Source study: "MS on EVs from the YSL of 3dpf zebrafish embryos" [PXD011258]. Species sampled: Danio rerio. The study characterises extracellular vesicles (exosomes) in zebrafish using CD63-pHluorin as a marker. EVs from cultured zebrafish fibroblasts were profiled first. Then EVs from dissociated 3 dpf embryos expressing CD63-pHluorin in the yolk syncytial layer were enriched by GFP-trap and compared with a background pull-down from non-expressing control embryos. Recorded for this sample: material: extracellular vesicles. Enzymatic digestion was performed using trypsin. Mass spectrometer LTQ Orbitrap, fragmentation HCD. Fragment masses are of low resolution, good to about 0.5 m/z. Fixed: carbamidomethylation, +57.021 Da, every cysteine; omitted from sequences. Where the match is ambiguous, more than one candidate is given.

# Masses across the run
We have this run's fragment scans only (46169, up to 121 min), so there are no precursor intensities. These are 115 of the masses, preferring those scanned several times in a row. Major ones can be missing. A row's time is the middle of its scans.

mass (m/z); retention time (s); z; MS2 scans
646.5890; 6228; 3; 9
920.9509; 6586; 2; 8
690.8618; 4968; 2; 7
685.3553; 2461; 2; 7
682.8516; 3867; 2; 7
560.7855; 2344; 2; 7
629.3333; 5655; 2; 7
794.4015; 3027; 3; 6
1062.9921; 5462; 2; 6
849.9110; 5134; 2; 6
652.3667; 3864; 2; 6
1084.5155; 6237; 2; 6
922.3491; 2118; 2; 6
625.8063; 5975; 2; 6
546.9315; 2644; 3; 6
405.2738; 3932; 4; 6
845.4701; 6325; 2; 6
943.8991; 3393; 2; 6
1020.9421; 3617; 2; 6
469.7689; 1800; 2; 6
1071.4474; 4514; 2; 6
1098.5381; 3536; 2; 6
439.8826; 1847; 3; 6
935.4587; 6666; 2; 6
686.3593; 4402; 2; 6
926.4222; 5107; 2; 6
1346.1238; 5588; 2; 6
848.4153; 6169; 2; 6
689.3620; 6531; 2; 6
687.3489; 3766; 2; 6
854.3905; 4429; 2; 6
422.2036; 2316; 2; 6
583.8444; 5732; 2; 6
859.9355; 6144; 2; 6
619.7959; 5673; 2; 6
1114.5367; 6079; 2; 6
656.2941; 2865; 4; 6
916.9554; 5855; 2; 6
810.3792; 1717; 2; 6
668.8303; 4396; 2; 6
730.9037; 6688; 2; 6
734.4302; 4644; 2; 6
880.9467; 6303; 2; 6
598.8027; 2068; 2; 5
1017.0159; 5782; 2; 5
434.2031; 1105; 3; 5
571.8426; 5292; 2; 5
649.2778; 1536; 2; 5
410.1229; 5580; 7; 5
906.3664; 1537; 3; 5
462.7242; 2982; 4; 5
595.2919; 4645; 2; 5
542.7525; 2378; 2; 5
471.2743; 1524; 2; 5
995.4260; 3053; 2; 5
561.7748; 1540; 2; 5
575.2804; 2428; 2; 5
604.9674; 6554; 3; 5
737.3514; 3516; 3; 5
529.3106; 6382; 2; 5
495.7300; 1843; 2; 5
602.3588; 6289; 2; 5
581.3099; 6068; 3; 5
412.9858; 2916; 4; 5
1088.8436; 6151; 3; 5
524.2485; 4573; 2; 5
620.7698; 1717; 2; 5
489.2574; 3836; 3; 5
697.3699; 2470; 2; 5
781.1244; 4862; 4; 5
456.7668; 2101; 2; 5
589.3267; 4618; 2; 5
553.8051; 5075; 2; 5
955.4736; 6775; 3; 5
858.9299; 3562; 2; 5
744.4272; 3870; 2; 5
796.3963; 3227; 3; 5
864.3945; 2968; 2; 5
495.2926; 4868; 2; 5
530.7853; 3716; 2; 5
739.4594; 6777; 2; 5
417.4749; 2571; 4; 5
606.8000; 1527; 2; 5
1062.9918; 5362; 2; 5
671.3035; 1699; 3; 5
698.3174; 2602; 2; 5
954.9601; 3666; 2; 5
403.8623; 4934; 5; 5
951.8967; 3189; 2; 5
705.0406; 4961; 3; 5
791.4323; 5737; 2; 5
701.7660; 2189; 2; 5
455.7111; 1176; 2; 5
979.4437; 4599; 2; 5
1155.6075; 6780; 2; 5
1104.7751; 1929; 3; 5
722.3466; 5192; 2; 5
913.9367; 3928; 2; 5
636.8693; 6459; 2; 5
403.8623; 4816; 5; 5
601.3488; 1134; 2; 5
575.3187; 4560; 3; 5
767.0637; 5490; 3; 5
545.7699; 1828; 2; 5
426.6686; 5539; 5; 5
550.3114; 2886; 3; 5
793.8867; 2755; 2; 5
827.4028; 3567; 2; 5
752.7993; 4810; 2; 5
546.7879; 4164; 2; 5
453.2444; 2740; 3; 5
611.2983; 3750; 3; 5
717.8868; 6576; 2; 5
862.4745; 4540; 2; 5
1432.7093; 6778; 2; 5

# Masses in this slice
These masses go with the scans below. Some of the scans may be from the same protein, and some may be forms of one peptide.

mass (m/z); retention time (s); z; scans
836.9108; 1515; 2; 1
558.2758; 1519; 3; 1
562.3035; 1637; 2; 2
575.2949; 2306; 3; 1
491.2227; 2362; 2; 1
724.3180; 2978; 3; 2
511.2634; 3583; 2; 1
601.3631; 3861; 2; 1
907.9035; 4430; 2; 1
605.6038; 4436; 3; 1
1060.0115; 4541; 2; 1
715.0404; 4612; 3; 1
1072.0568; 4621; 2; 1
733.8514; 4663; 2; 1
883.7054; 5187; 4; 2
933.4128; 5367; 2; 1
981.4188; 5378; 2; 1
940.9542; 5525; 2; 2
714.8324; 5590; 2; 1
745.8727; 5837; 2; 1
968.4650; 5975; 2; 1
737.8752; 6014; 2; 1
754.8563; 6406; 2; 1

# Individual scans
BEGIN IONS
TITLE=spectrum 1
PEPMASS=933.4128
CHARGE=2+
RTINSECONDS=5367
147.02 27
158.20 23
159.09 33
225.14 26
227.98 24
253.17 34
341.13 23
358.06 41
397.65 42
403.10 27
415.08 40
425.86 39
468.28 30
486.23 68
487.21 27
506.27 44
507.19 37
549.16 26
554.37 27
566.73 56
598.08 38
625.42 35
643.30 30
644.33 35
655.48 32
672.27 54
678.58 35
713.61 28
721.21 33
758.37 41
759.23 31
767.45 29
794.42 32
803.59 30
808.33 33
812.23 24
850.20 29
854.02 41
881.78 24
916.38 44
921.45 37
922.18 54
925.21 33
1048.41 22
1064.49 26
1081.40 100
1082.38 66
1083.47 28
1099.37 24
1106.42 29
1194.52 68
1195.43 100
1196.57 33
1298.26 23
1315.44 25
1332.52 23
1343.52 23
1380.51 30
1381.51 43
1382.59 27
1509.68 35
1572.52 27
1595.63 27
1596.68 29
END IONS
Marked peaks: 147.02 = y1, 159.09 = imm. W, 253.17 = b2-H2O, 341.13 = b3-NH3, 358.06 = b3, 415.08 = b4, 468.28 = b5-H2O, 486.23 = b5, 487.21 = b5 iso1, 506.27 = y4, 598.08 = y9++, 643.30 = y5, 644.33 = a6, 672.27 = b6, 758.37 = y6, 767.45 = b7-H2O, 921.45 = y7, 1064.49 = y8-NH3, 1081.40 = y8, 1082.38 = y8 iso1, 1194.52 = y9, 1332.52 = a11, 1380.51 = y10, 1572.52 = b13, 1595.63 = y13, 1596.68 = y13 iso1
Sequence: [Acetyl]-VESGAWICYDHPDFK
Estimated confidence: 0.90

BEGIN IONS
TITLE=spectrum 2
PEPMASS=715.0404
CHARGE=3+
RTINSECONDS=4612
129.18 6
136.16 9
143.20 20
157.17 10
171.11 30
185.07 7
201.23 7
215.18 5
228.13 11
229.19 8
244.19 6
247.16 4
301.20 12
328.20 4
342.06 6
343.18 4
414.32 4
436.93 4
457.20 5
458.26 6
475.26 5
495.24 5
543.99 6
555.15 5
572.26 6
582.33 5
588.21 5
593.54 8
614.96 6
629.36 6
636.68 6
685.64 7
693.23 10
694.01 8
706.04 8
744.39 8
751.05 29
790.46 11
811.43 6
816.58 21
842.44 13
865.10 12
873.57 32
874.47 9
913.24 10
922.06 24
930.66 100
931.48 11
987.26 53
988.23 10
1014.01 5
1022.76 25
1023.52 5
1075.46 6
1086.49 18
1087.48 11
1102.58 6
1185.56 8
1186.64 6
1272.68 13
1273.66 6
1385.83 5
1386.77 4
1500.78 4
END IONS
Marked peaks: 129.18 = y1-H2O, 143.20 = a2, 171.11 = b2, 244.19 = y2, 301.20 = y3, 414.32 = y4, 436.93 = y8++, 543.99 = y10++, 593.54 = y11++, 629.36 = y6, 693.23 = y13++, 744.39 = y7, 751.05 = y14++, 816.58 = y15++, 873.57 = y16++, 913.24 = b17-H2O++, 922.06 = b17++, 930.66 = y17++, 987.26 = y18++, 1022.76 = y19++, 1086.49 = y10, 1087.48 = y10 iso1, 1185.56 = y11, 1186.64 = y11 iso1, 1272.68 = y12, 1273.66 = y12 iso1, 1385.83 = y13, 1386.77 = y13 iso1, 1500.78 = y14
Sequence: VAINNMDLSVVDKDQSIGPK
Estimated confidence: 0.99

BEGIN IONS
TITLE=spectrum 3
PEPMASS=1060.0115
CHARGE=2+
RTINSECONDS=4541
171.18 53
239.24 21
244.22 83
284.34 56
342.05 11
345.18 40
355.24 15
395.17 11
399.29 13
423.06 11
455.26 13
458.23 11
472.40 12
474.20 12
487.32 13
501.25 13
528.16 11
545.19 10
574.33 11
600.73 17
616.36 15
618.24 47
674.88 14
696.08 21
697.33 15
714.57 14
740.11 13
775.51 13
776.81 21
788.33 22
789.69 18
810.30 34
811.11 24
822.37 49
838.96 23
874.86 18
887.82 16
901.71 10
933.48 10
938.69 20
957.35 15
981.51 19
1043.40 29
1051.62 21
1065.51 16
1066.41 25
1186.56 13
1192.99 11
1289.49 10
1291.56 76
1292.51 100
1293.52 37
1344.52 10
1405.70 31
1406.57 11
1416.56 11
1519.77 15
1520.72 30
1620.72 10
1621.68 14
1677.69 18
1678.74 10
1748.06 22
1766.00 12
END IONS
Marked peaks: 171.18 = b2, 244.22 = y2, 284.34 = b3, 345.18 = y3, 355.24 = b4, 458.23 = y4, 618.24 = y5, 697.33 = b8-NH3, 714.57 = b8, 810.30 = b9-H2O, 822.37 = y7, 933.48 = y8-H2O, 1065.51 = y9, 1291.56 = y11, 1405.70 = y12, 1406.57 = y12 iso1, 1519.77 = y13, 1620.72 = y14, 1677.69 = y15, 1678.74 = y15 iso1
Sequence: AVLASGTNNPENEGFCLTPK
Estimated confidence: 0.99

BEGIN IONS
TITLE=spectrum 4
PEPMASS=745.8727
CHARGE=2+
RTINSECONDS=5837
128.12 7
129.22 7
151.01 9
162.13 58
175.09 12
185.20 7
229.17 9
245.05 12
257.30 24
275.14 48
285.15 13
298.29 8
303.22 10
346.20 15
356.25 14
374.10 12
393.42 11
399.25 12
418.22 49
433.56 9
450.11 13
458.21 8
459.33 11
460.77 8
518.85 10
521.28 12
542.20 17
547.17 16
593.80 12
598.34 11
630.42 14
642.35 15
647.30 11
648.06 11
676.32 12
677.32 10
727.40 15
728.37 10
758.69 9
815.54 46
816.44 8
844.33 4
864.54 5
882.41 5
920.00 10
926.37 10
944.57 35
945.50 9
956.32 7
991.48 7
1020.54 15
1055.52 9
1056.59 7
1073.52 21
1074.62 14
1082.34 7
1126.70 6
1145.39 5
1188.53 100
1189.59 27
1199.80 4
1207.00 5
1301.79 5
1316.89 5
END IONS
Marked peaks: 129.22 = y1-H2O, 162.13 = a1, 275.14 = a2, 285.15 = b2-H2O, 303.22 = b2, 346.20 = y3, 399.25 = y8-H2O++, 418.22 = b3, 459.33 = y4, 547.17 = b4, 630.42 = y6-NH3, 642.35 = y12-H2O++, 647.30 = y6, 676.32 = b5, 727.40 = y7-NH3, 815.54 = y8, 816.44 = y8 iso1, 844.33 = b7, 944.57 = y9, 945.50 = y9 iso1, 1055.52 = y10-H2O, 1073.52 = y10, 1074.62 = y10 iso1, 1145.39 = b10, 1188.53 = y11, 1189.59 = y11 iso1, 1301.79 = y12
Sequence: [Acetyl]-FLDEEAPSTIQAK
Estimated confidence: 0.80

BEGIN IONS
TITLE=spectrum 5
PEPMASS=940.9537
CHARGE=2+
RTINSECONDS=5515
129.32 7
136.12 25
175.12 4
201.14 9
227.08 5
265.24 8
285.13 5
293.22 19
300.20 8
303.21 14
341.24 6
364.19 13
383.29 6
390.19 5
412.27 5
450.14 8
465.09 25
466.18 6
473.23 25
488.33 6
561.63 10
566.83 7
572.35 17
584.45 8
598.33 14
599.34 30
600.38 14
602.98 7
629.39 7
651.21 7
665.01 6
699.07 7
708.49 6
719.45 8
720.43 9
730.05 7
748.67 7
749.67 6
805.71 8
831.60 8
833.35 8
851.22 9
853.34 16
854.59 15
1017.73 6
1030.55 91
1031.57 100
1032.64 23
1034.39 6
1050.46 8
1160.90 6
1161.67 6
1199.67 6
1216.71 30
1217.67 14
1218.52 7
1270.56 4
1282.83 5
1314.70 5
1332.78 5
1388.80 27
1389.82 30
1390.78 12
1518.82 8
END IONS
Marked peaks: 136.12 = imm. Y, 175.12 = y1, 201.14 = b2, 285.13 = y3-H2O, 303.21 = y3, 364.19 = b3, 465.09 = a4, 473.23 = y5, 572.35 = y6, 719.45 = y7, 833.35 = b8-H2O, 851.22 = b8, 1030.55 = y10, 1031.57 = b10-H2O, 1032.64 = b10-H2O iso1, 1199.67 = y12-NH3, 1216.71 = y12, 1217.67 = y12 iso1, 1314.70 = y13-NH3, 1388.80 = y14
Sequence: AEYEGDGEPTIFVAVAGR
Estimated confidence: 0.99

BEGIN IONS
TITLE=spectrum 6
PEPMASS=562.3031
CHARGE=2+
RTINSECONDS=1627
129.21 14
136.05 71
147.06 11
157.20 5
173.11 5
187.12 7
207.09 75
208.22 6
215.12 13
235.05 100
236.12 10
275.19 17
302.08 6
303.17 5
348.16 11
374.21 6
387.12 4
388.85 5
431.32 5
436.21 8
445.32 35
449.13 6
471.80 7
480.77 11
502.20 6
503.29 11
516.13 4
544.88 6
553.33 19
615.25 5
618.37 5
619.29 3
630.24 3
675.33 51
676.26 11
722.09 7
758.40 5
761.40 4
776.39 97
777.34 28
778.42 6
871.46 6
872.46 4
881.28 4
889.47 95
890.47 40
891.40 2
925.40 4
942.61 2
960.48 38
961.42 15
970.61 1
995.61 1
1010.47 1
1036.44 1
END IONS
Marked peaks: 129.21 = y1-H2O or y2-H2O++, 147.06 = y1, 207.09 = a2, 235.05 = b2, 275.19 = y2, 348.16 = b3, 374.21 = y3, 388.85 = y7++, 431.32 = b4-H2O, 436.21 = y8-H2O++, 445.32 = y8++, 449.13 = b4, 480.77 = y9++, 503.29 = y4, 553.33 = prec-H2O++, 618.37 = y5, 675.33 = y6, 676.26 = y6 iso1, 758.40 = y7-H2O, 776.39 = y7, 777.34 = y7 iso1, 871.46 = y8-H2O, 889.47 = y8, 890.47 = y8 iso1, 942.61 = y9-H2O, 960.48 = y9, 961.42 = y9 iso1
Sequence: YALTGDEVKK
Estimated confidence: 0.99

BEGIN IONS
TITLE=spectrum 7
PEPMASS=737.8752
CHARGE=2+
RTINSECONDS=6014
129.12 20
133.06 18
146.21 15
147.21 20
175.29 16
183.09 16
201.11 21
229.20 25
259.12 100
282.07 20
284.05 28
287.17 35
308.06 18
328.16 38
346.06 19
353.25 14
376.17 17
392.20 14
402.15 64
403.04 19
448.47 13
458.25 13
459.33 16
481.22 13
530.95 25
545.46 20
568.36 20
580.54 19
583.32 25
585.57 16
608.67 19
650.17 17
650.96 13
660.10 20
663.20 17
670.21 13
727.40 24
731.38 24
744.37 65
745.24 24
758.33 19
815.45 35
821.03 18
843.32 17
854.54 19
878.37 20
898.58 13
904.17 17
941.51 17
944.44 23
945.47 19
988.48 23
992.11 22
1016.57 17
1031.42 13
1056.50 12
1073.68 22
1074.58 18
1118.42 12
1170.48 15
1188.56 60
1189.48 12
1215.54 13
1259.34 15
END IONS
Marked peaks: 129.12 = y1-H2O, 147.21 = y1, 201.11 = y2-NH3, 259.12 = a2, 287.17 = b2, 328.16 = y3-H2O, 346.06 = y3, 402.15 = b3, 403.04 = b3 iso1, 459.33 = y4, 727.40 = y7-NH3, 731.38 = b6, 744.37 = y7, 745.24 = y7 iso1, 815.45 = y8, 944.44 = y9, 988.48 = a9, 1016.57 = b9, 1056.50 = y10-NH3, 1073.68 = y10, 1074.58 = y10 iso1, 1188.56 = y11, 1189.48 = y11 iso1
Sequence: [Delta:H(2)C(2)]-FLDEEAPSTIQAK
Estimated confidence: 0.85

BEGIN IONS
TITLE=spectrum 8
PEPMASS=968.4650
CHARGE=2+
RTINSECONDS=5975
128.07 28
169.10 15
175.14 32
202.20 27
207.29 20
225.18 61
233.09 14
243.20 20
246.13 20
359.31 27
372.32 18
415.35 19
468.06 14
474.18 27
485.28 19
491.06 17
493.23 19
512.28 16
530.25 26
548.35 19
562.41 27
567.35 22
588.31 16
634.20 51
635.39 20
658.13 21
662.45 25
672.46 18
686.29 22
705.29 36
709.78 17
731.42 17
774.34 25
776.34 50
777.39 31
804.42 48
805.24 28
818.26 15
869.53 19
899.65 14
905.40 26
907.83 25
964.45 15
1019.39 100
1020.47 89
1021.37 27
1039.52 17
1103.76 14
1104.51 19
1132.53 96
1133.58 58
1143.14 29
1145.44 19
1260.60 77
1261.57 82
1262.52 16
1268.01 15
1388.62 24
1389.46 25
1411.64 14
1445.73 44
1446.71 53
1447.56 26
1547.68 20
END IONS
Marked peaks: 128.07 = a1, 175.14 = y1, 225.18 = b2-H2O, 243.20 = b2, 246.13 = y2, 359.31 = y3, 372.32 = b3-H2O, 474.18 = y4, 530.25 = b5-H2O, 548.35 = b5, 634.20 = y5, 635.39 = y5 iso1, 705.29 = y6, 774.34 = y14++, 776.34 = y7, 777.39 = y7 iso1, 804.42 = b7, 805.24 = b7 iso1, 905.40 = y8, 1019.39 = y9, 1132.53 = y10, 1133.58 = y10 iso1, 1260.60 = y11, 1388.62 = y12, 1389.46 = y12 iso1, 1445.73 = y13
Sequence: [Acetyl]-LSFTGQQINEAACDLAR
Estimated confidence: 0.80

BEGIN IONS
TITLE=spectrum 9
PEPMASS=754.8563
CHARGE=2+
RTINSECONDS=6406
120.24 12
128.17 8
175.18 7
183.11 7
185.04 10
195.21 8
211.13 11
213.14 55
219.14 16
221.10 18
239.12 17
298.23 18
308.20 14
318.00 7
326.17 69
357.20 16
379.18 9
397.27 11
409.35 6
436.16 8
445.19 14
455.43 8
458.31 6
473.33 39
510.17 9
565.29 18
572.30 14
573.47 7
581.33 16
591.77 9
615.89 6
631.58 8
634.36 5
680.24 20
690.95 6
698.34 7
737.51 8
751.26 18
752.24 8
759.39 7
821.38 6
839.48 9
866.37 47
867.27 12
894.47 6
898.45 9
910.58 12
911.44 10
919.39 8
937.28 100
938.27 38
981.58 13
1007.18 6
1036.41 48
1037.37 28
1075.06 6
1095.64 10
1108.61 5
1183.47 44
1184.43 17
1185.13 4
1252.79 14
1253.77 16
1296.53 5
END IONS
Marked peaks: 120.24 = imm. F, 128.17 = a1, 175.18 = y1, 185.04 = a2, 195.21 = b2-H2O, 213.14 = b2, 298.23 = a3, 308.20 = b3-H2O, 318.00 = y2-NH3, 326.17 = b3, 436.16 = y3, 445.19 = a4, 473.33 = b4, 565.29 = y4, 572.30 = b5, 573.47 = b5 iso1, 680.24 = y5, 751.26 = y6, 752.24 = y6 iso1, 866.37 = y7, 867.27 = y7 iso1, 919.39 = y8-H2O, 937.28 = y8, 938.27 = y8 iso1, 1036.41 = y9, 1037.37 = y9 iso1, 1183.47 = y10, 1184.43 = y10 iso1, 1296.53 = y11
Sequence: [Acetyl]-LGIFVADADETCR
Estimated confidence: 0.80

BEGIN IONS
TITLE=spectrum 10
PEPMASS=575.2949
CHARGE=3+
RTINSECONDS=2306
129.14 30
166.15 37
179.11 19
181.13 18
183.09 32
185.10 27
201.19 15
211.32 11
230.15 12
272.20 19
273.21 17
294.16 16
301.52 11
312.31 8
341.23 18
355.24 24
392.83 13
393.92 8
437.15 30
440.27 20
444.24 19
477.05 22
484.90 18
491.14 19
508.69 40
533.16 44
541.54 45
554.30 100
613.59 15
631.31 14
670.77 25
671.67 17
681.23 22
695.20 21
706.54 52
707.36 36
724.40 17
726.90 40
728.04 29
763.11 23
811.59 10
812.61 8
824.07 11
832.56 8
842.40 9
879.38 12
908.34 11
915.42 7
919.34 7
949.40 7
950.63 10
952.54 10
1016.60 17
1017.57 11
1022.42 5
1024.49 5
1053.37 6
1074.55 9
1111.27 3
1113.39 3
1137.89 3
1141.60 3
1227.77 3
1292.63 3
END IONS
Marked peaks: nothing assigned
Sequence: not identified

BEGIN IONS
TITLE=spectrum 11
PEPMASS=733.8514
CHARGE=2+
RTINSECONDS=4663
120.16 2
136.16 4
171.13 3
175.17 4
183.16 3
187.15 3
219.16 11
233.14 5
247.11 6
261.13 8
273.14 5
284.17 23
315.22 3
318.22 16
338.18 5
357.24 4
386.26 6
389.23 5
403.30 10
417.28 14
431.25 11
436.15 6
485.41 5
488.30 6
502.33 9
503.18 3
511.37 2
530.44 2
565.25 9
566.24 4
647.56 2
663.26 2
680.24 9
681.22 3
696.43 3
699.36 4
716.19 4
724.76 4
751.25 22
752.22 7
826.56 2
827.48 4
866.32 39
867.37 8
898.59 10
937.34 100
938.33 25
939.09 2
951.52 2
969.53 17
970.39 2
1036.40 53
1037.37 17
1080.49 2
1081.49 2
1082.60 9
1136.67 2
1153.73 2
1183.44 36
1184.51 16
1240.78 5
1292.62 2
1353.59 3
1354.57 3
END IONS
Marked peaks: 120.16 = imm. F, 171.13 = b2, 175.17 = y1, 284.17 = b3, 403.30 = a4, 431.25 = b4, 436.15 = y3, 502.33 = a5, 530.44 = b5, 565.25 = y4, 566.24 = y4 iso1, 663.26 = y5-NH3, 680.24 = y5, 681.22 = y5 iso1, 699.36 = b7-NH3, 724.76 = prec-H2O++, 751.25 = y6, 752.22 = y6 iso1, 866.32 = y7, 867.37 = y7 iso1, 937.34 = y8, 938.33 = y8 iso1, 1036.40 = y9, 1037.37 = y9 iso1, 1183.44 = y10, 1184.51 = y10 iso1, 1292.62 = b12, 1353.59 = y12, 1354.57 = y12 iso1
Sequence: LGIFVADADETCR
Estimated confidence: 0.99

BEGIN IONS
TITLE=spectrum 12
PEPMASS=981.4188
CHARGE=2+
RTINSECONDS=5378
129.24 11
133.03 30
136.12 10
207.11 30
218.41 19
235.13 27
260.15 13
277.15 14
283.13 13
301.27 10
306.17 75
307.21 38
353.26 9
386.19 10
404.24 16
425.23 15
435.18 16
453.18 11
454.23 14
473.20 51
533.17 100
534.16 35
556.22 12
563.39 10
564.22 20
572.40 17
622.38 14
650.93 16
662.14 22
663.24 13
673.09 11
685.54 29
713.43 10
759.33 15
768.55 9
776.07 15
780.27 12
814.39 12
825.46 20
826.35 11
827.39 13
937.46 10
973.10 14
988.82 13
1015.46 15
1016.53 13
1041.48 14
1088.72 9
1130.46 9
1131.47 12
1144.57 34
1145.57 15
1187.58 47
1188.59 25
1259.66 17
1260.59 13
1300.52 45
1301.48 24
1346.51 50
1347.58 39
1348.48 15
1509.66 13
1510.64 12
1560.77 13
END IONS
Marked peaks: 129.24 = y1-H2O, 136.12 = imm. Y, 207.11 = a2, 235.13 = b2, 306.17 = b3, 425.23 = a4, 435.18 = b4-H2O, 453.18 = b4, 533.17 = y4, 534.16 = y4 iso1, 662.14 = y5, 825.46 = y6, 826.35 = y6 iso1, 1144.57 = y9, 1145.57 = y9 iso1, 1259.66 = y10, 1260.59 = y10 iso1, 1300.52 = b11, 1301.48 = b11 iso1, 1346.51 = y11, 1347.58 = y11 iso1, 1509.66 = y12, 1510.64 = y12 iso1
Sequence: SFAFYSN[Deamidated]GVYYEPECK
Estimated confidence: 0.90

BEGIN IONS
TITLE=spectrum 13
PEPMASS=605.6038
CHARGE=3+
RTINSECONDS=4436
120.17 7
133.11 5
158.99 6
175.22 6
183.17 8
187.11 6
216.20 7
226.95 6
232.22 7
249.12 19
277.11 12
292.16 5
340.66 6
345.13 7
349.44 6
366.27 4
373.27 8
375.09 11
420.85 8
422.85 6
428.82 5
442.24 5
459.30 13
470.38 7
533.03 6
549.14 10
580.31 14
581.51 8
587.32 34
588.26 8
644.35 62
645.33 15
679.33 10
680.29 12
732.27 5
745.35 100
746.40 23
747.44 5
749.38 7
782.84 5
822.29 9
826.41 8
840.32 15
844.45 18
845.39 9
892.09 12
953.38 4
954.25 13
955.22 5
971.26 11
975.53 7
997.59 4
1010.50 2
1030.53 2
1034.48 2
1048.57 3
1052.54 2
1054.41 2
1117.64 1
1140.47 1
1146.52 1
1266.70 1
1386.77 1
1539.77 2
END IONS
Marked peaks: 175.22 = y1, 232.22 = y2, 249.12 = a2, 277.11 = b2, 340.66 = b6++, 345.13 = y3, 373.27 = y8++, 420.85 = b7++, 422.85 = y9++, 442.24 = y4-NH3, 459.30 = y4, 549.14 = b5, 587.32 = y6, 588.26 = y6 iso1, 644.35 = y7, 645.33 = y7 iso1, 680.29 = b6, 745.35 = y8, 746.40 = y8 iso1, 822.29 = b7-H2O, 826.41 = y9-H2O, 840.32 = b7, 844.45 = y9, 845.39 = y9 iso1, 953.38 = b8-H2O, 971.26 = b8, 975.53 = y10, 1266.70 = y12
Sequence: FETGNMCMVTGGANLGR
Estimated confidence: 0.99

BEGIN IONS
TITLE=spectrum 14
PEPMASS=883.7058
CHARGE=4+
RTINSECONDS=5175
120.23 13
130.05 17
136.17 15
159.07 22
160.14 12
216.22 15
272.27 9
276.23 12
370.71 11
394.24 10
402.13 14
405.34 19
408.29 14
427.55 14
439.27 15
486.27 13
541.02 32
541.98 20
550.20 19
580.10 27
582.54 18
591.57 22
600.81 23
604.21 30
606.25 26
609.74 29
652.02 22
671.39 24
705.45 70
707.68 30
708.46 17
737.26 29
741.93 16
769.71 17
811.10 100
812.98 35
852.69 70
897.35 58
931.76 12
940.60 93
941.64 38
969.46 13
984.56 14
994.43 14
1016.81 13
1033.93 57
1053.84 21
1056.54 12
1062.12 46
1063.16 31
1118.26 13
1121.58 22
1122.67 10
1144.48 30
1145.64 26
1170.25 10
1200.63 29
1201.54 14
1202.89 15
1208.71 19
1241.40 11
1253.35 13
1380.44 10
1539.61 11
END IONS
Marked peaks: nothing assigned
Sequence: not identified

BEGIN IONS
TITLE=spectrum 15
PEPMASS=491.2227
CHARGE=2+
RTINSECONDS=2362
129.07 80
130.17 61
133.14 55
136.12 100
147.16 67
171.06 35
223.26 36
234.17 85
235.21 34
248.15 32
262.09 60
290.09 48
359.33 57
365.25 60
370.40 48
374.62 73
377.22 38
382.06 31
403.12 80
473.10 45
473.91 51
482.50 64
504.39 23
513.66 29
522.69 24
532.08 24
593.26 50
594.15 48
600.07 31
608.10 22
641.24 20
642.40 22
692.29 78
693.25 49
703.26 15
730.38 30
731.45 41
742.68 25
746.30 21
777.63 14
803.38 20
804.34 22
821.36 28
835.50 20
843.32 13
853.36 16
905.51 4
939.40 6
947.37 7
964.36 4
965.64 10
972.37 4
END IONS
Marked peaks: 129.07 = y1-H2O, 133.14 = a1, 147.16 = y1, 234.17 = y2, 262.09 = a2, 290.09 = b2, 365.25 = y3, 482.50 = prec-H2O++, 593.26 = y5, 692.29 = y6, 803.38 = y7-H2O, 804.34 = y7-NH3, 821.36 = y7, 835.50 = b7
Sequence: CEVDIMSK
Estimated confidence: 0.99

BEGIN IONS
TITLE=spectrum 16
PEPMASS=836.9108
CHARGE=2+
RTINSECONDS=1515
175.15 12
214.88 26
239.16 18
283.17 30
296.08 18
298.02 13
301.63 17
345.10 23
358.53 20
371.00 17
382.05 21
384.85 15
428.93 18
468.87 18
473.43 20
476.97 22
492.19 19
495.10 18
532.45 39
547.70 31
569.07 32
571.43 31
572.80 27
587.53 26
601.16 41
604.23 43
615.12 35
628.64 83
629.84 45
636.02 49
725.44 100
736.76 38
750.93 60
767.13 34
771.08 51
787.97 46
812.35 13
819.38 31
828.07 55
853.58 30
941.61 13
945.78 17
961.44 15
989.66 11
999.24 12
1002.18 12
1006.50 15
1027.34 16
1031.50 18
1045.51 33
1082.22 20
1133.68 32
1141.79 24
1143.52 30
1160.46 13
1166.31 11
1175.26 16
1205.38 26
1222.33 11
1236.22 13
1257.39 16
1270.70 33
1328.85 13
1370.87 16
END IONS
Marked peaks: 175.15 = y1, 532.45 = b5, 571.43 = y11++, 636.02 = y12++, 725.44 = y7, 828.07 = prec-H2O++, 853.58 = y8, 1045.51 = b10, 1141.79 = y11, 1270.70 = y12
Sequence: DTSVENSSKPPDAVAR
Estimated confidence: 0.99

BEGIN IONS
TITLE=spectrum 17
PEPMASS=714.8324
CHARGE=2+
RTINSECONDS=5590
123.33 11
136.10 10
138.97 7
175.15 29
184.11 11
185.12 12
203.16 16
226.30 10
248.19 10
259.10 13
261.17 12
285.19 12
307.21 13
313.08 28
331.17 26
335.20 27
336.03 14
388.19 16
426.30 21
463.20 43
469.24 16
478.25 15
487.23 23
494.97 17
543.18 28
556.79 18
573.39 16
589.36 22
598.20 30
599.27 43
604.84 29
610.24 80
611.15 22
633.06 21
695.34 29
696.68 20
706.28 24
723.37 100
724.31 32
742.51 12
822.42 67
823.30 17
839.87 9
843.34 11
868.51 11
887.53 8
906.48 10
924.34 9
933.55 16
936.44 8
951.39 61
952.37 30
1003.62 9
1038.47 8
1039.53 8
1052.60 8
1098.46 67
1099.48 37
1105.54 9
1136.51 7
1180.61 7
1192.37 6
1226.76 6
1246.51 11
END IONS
Marked peaks: 175.15 = y1, 185.12 = b2-H2O, 203.16 = b2, 313.08 = b3-H2O, 331.17 = b3, 335.20 = y2, 463.20 = y3, 478.25 = b4, 610.24 = y4, 611.15 = y4 iso1, 723.37 = y5, 724.31 = y5 iso1, 822.42 = y6, 823.30 = y6 iso1, 951.39 = y7, 952.37 = y7 iso1, 1098.46 = y8, 1099.48 = y8 iso1, 1226.76 = y9
Sequence: DSQFEVLFQCR
Estimated confidence: 0.99

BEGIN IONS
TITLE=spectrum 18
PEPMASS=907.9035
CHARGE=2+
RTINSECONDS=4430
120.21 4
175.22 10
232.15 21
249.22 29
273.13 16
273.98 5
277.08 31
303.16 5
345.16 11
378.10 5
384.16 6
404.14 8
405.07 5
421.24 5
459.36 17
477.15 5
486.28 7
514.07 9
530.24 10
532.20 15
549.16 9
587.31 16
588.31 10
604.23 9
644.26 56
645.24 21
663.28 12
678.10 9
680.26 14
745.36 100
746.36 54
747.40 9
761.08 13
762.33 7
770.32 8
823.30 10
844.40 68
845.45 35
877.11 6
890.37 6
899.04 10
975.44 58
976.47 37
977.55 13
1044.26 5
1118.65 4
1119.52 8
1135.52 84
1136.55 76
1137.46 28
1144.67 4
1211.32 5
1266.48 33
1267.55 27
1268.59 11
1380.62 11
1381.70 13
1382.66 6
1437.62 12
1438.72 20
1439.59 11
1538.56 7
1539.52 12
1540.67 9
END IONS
The same neutral mass as scan 13, at another charge and at about the same time. Recurring here: scan 13's y3, y4, y6, y7, y8, y9, y10 and y12.
Marked peaks: 175.22 = y1, 232.15 = y2, 249.22 = a2, 277.08 = b2, 345.16 = y3, 378.10 = b3, 459.36 = y4, 530.24 = y5, 532.20 = b5-NH3, 549.16 = b5, 587.31 = y6, 644.26 = y7, 645.24 = y7 iso1, 663.28 = b6-NH3, 680.26 = b6, 745.36 = y8, 746.36 = y8 iso1, 770.32 = y15++, 823.30 = b7-NH3, 844.40 = y9, 845.45 = y9 iso1, 899.04 = prec-H2O++, 975.44 = y10, 976.47 = y10 iso1, 1135.52 = y11, 1136.55 = y11 iso1, 1211.32 = b11-NH3, 1266.48 = y12, 1267.55 = y12 iso1, 1380.62 = y13, 1437.62 = y14, 1538.56 = y15
Sequence: FETGNMCMVTGGANLGR
Estimated confidence: 0.99

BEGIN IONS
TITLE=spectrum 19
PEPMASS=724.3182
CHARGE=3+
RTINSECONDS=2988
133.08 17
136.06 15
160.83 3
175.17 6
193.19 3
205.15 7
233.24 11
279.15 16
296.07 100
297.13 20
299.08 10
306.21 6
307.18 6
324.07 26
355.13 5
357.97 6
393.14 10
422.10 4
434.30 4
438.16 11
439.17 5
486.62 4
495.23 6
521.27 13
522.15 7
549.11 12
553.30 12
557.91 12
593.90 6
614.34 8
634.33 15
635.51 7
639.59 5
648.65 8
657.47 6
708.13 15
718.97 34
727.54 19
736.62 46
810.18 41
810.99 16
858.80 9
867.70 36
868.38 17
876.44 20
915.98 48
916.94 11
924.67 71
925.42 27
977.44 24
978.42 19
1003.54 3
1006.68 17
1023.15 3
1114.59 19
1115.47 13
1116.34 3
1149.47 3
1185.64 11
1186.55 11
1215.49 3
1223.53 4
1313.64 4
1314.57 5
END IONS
Marked peaks: 133.08 = a1, 136.06 = imm. Y, 175.17 = y1, 296.07 = a2, 306.21 = y2, 324.07 = b2, 393.14 = y3, 438.16 = b3, 521.27 = y4, 553.30 = b4, 557.91 = y9++, 634.33 = y5, 635.51 = y5 iso1, 657.47 = y11++, 708.13 = y12++, 727.54 = y13-H2O++, 736.62 = y13++, 810.18 = y14++, 867.70 = y15++, 876.44 = y7, 924.67 = y16++, 977.44 = y8, 1114.59 = y9, 1115.47 = y9 iso1, 1185.64 = y10, 1313.64 = y11
Sequence: CYNDFGTQAHTNQIQSMR
Estimated confidence: 0.99

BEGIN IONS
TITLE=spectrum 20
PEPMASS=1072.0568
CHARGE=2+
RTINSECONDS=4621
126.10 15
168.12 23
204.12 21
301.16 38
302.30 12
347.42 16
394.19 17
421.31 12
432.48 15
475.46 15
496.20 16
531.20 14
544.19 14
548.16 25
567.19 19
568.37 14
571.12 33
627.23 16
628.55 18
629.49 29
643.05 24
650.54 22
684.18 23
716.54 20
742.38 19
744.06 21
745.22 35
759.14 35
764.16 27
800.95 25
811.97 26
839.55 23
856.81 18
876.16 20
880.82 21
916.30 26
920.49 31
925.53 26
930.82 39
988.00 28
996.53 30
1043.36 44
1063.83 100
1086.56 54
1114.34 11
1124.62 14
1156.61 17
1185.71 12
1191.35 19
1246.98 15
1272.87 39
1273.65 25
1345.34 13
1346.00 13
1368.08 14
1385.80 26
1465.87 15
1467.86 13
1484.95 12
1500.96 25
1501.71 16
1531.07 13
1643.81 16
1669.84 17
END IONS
The same neutral mass as scan 2, in a different charge state and at about the same time. The peaks in common include scan 2's y6, y10, y10++, y11, y12, y13, y14 and y17++.
Marked peaks: 301.16 = y3, 544.19 = y10++, 629.49 = y6, 930.82 = y17++, 1086.56 = y10, 1156.61 = b11, 1185.71 = y11, 1272.87 = y12, 1385.80 = y13, 1500.96 = y14
Sequence: VAINNMDLSVVDKDQSIGPK
Estimated confidence: 0.99

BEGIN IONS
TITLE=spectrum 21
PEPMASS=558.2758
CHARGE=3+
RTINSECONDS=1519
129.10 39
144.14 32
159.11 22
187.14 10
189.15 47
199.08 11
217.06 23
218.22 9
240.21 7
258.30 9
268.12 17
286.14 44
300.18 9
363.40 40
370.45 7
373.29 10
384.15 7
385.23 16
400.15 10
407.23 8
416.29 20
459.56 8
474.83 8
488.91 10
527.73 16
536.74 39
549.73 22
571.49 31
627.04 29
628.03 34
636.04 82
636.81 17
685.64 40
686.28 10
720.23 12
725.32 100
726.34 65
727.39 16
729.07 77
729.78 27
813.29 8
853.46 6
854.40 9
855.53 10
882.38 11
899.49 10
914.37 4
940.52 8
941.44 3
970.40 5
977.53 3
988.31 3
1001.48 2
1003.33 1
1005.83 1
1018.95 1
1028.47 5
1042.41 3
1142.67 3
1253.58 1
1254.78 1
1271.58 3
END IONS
Same neutral mass as scan 16, in a different charge state and at about the same time. Shared peaks include scan 16's y7, y8, y11++ and y12++.
Marked peaks: 189.15 = a2, 199.08 = b2-H2O, 217.06 = b2, 286.14 = b3-H2O, 363.40 = y7++, 385.23 = b4-H2O, 416.29 = y4, 474.83 = b9++, 571.49 = y11++, 636.04 = y12++, 685.64 = y13++, 725.32 = y7, 729.07 = y14++, 853.46 = y8, 940.52 = y9, 941.44 = y9 iso1, 1028.47 = b10-NH3, 1142.67 = b11
Sequence: DTSVENSSKPPDAVAR
Estimated confidence: 0.99

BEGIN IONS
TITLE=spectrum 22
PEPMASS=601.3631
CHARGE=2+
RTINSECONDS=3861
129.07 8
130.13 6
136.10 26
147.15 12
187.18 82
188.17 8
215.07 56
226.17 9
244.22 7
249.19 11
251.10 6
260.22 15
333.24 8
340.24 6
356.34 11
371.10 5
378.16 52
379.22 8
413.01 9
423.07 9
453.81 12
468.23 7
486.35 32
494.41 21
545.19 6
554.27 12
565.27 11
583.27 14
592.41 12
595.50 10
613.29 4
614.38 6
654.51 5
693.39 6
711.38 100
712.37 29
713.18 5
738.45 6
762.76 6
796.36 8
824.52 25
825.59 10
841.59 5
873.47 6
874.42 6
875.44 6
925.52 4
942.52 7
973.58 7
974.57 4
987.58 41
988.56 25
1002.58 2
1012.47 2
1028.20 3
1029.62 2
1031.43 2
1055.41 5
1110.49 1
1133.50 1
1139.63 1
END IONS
Marked peaks: 129.07 = y1-H2O, 136.10 = imm. Y, 147.15 = y1, 187.18 = a2, 215.07 = b2, 260.22 = y2, 356.34 = y6++, 378.16 = b3, 379.22 = b3 iso1, 413.01 = y7++, 468.23 = y4-H2O, 486.35 = y4, 494.41 = y8++, 592.41 = prec-H2O++, 614.38 = y5, 693.39 = y6-H2O, 711.38 = y6, 712.37 = y6 iso1, 796.36 = b7-NH3, 824.52 = y7, 825.59 = y7 iso1, 925.52 = b8-NH3, 942.52 = b8, 987.58 = y8, 988.56 = y8 iso1
Sequence: TLYIPKPEIK
Estimated confidence: 0.99

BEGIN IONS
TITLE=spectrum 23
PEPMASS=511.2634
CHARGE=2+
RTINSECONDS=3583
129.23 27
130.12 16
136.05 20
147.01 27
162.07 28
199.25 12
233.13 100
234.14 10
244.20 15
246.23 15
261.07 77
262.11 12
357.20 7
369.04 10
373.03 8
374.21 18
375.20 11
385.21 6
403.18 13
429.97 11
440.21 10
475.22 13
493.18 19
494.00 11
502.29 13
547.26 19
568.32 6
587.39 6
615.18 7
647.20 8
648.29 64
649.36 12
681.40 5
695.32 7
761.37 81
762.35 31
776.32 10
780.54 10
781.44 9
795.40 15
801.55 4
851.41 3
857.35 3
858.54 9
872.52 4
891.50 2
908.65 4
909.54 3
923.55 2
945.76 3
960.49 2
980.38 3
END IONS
Marked peaks: nothing assigned
Sequence: unknown

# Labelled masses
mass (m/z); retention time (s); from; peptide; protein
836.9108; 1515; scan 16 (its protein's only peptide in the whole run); DTSVENSSKPPDAVAR; wu:fc14d01 (rests on one peptide)
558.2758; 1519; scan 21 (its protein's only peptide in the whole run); DTSVENSSKPPDAVAR; wu:fc14d01 (rests on one peptide)
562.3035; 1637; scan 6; YALTGDEVKK; rps4x
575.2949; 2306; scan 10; unassigned; -
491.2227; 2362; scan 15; CEVDIMSK; paics
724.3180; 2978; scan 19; CYNDFGTQAHTNQIQSMR; cryba2b
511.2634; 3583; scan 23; unassigned; -
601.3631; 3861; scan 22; TLYIPKPEIK; rpn2
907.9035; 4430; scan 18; FETGNMCMVTGGANLGR; rps4x
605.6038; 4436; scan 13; FETGNMCMVTGGANLGR; rps4x
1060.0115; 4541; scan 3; AVLASGTNNPENEGFCLTPK; scarb2b
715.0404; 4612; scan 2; VAINNMDLSVVDKDQSIGPK; rpn2
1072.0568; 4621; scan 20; VAINNMDLSVVDKDQSIGPK; rpn2
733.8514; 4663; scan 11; LGIFVADADETCR; rpn2
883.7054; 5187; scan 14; unassigned; -
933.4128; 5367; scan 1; [Acetyl]-VESGAWICYDHPDFK; crygnb
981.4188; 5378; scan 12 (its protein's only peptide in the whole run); SFAFYSN[Deamidated]GVYYEPECK; wu:fi12h07 (rests on one peptide)
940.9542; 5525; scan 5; AEYEGDGEPTIFVAVAGR; paics
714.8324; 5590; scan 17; DSQFEVLFQCR; Zona pellucida sperm-binding protein 4 (F1QNI8)
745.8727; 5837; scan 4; [Acetyl]-FLDEEAPSTIQAK (uncertain); rpn2, if the peptide is right
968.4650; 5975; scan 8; [Acetyl]-LSFTGQQINEAACDLAR (uncertain); bhmt, if the peptide is right
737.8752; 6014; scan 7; [Delta:H(2)C(2)]-FLDEEAPSTIQAK; rpn2
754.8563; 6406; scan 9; [Acetyl]-LGIFVADADETCR (uncertain); rpn2, if the peptide is right

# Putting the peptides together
- Scans 2, 7, 11, 20 and 22: 4 peptides of Dolichyl-diphosphooligosaccharide--protein glycosyltransferase subunit 2 isoform X1 (rpn2, A0AC58GPH3). These scans cover residues 59-71, 371-390 and 503-525 of its 642 residues. Scans 4 and 9 may belong here too.
- Scans 5 and 15: 2 peptides of Bifunctional phosphoribosylaminoimidazole carboxylase/phosphoribosylaminoimidazole succinocarboxamide synthetase isoform X1 (paics, A0AB32TF25). These scans cover residues 777-784 and 931-948 of its 1042 residues.
- Scans 6, 13 and 18: 2 peptides of Small ribosomal subunit protein eS4 (rps4x, Q642H9). These scans cover residues 54-63 and 175-191 of its 263 residues.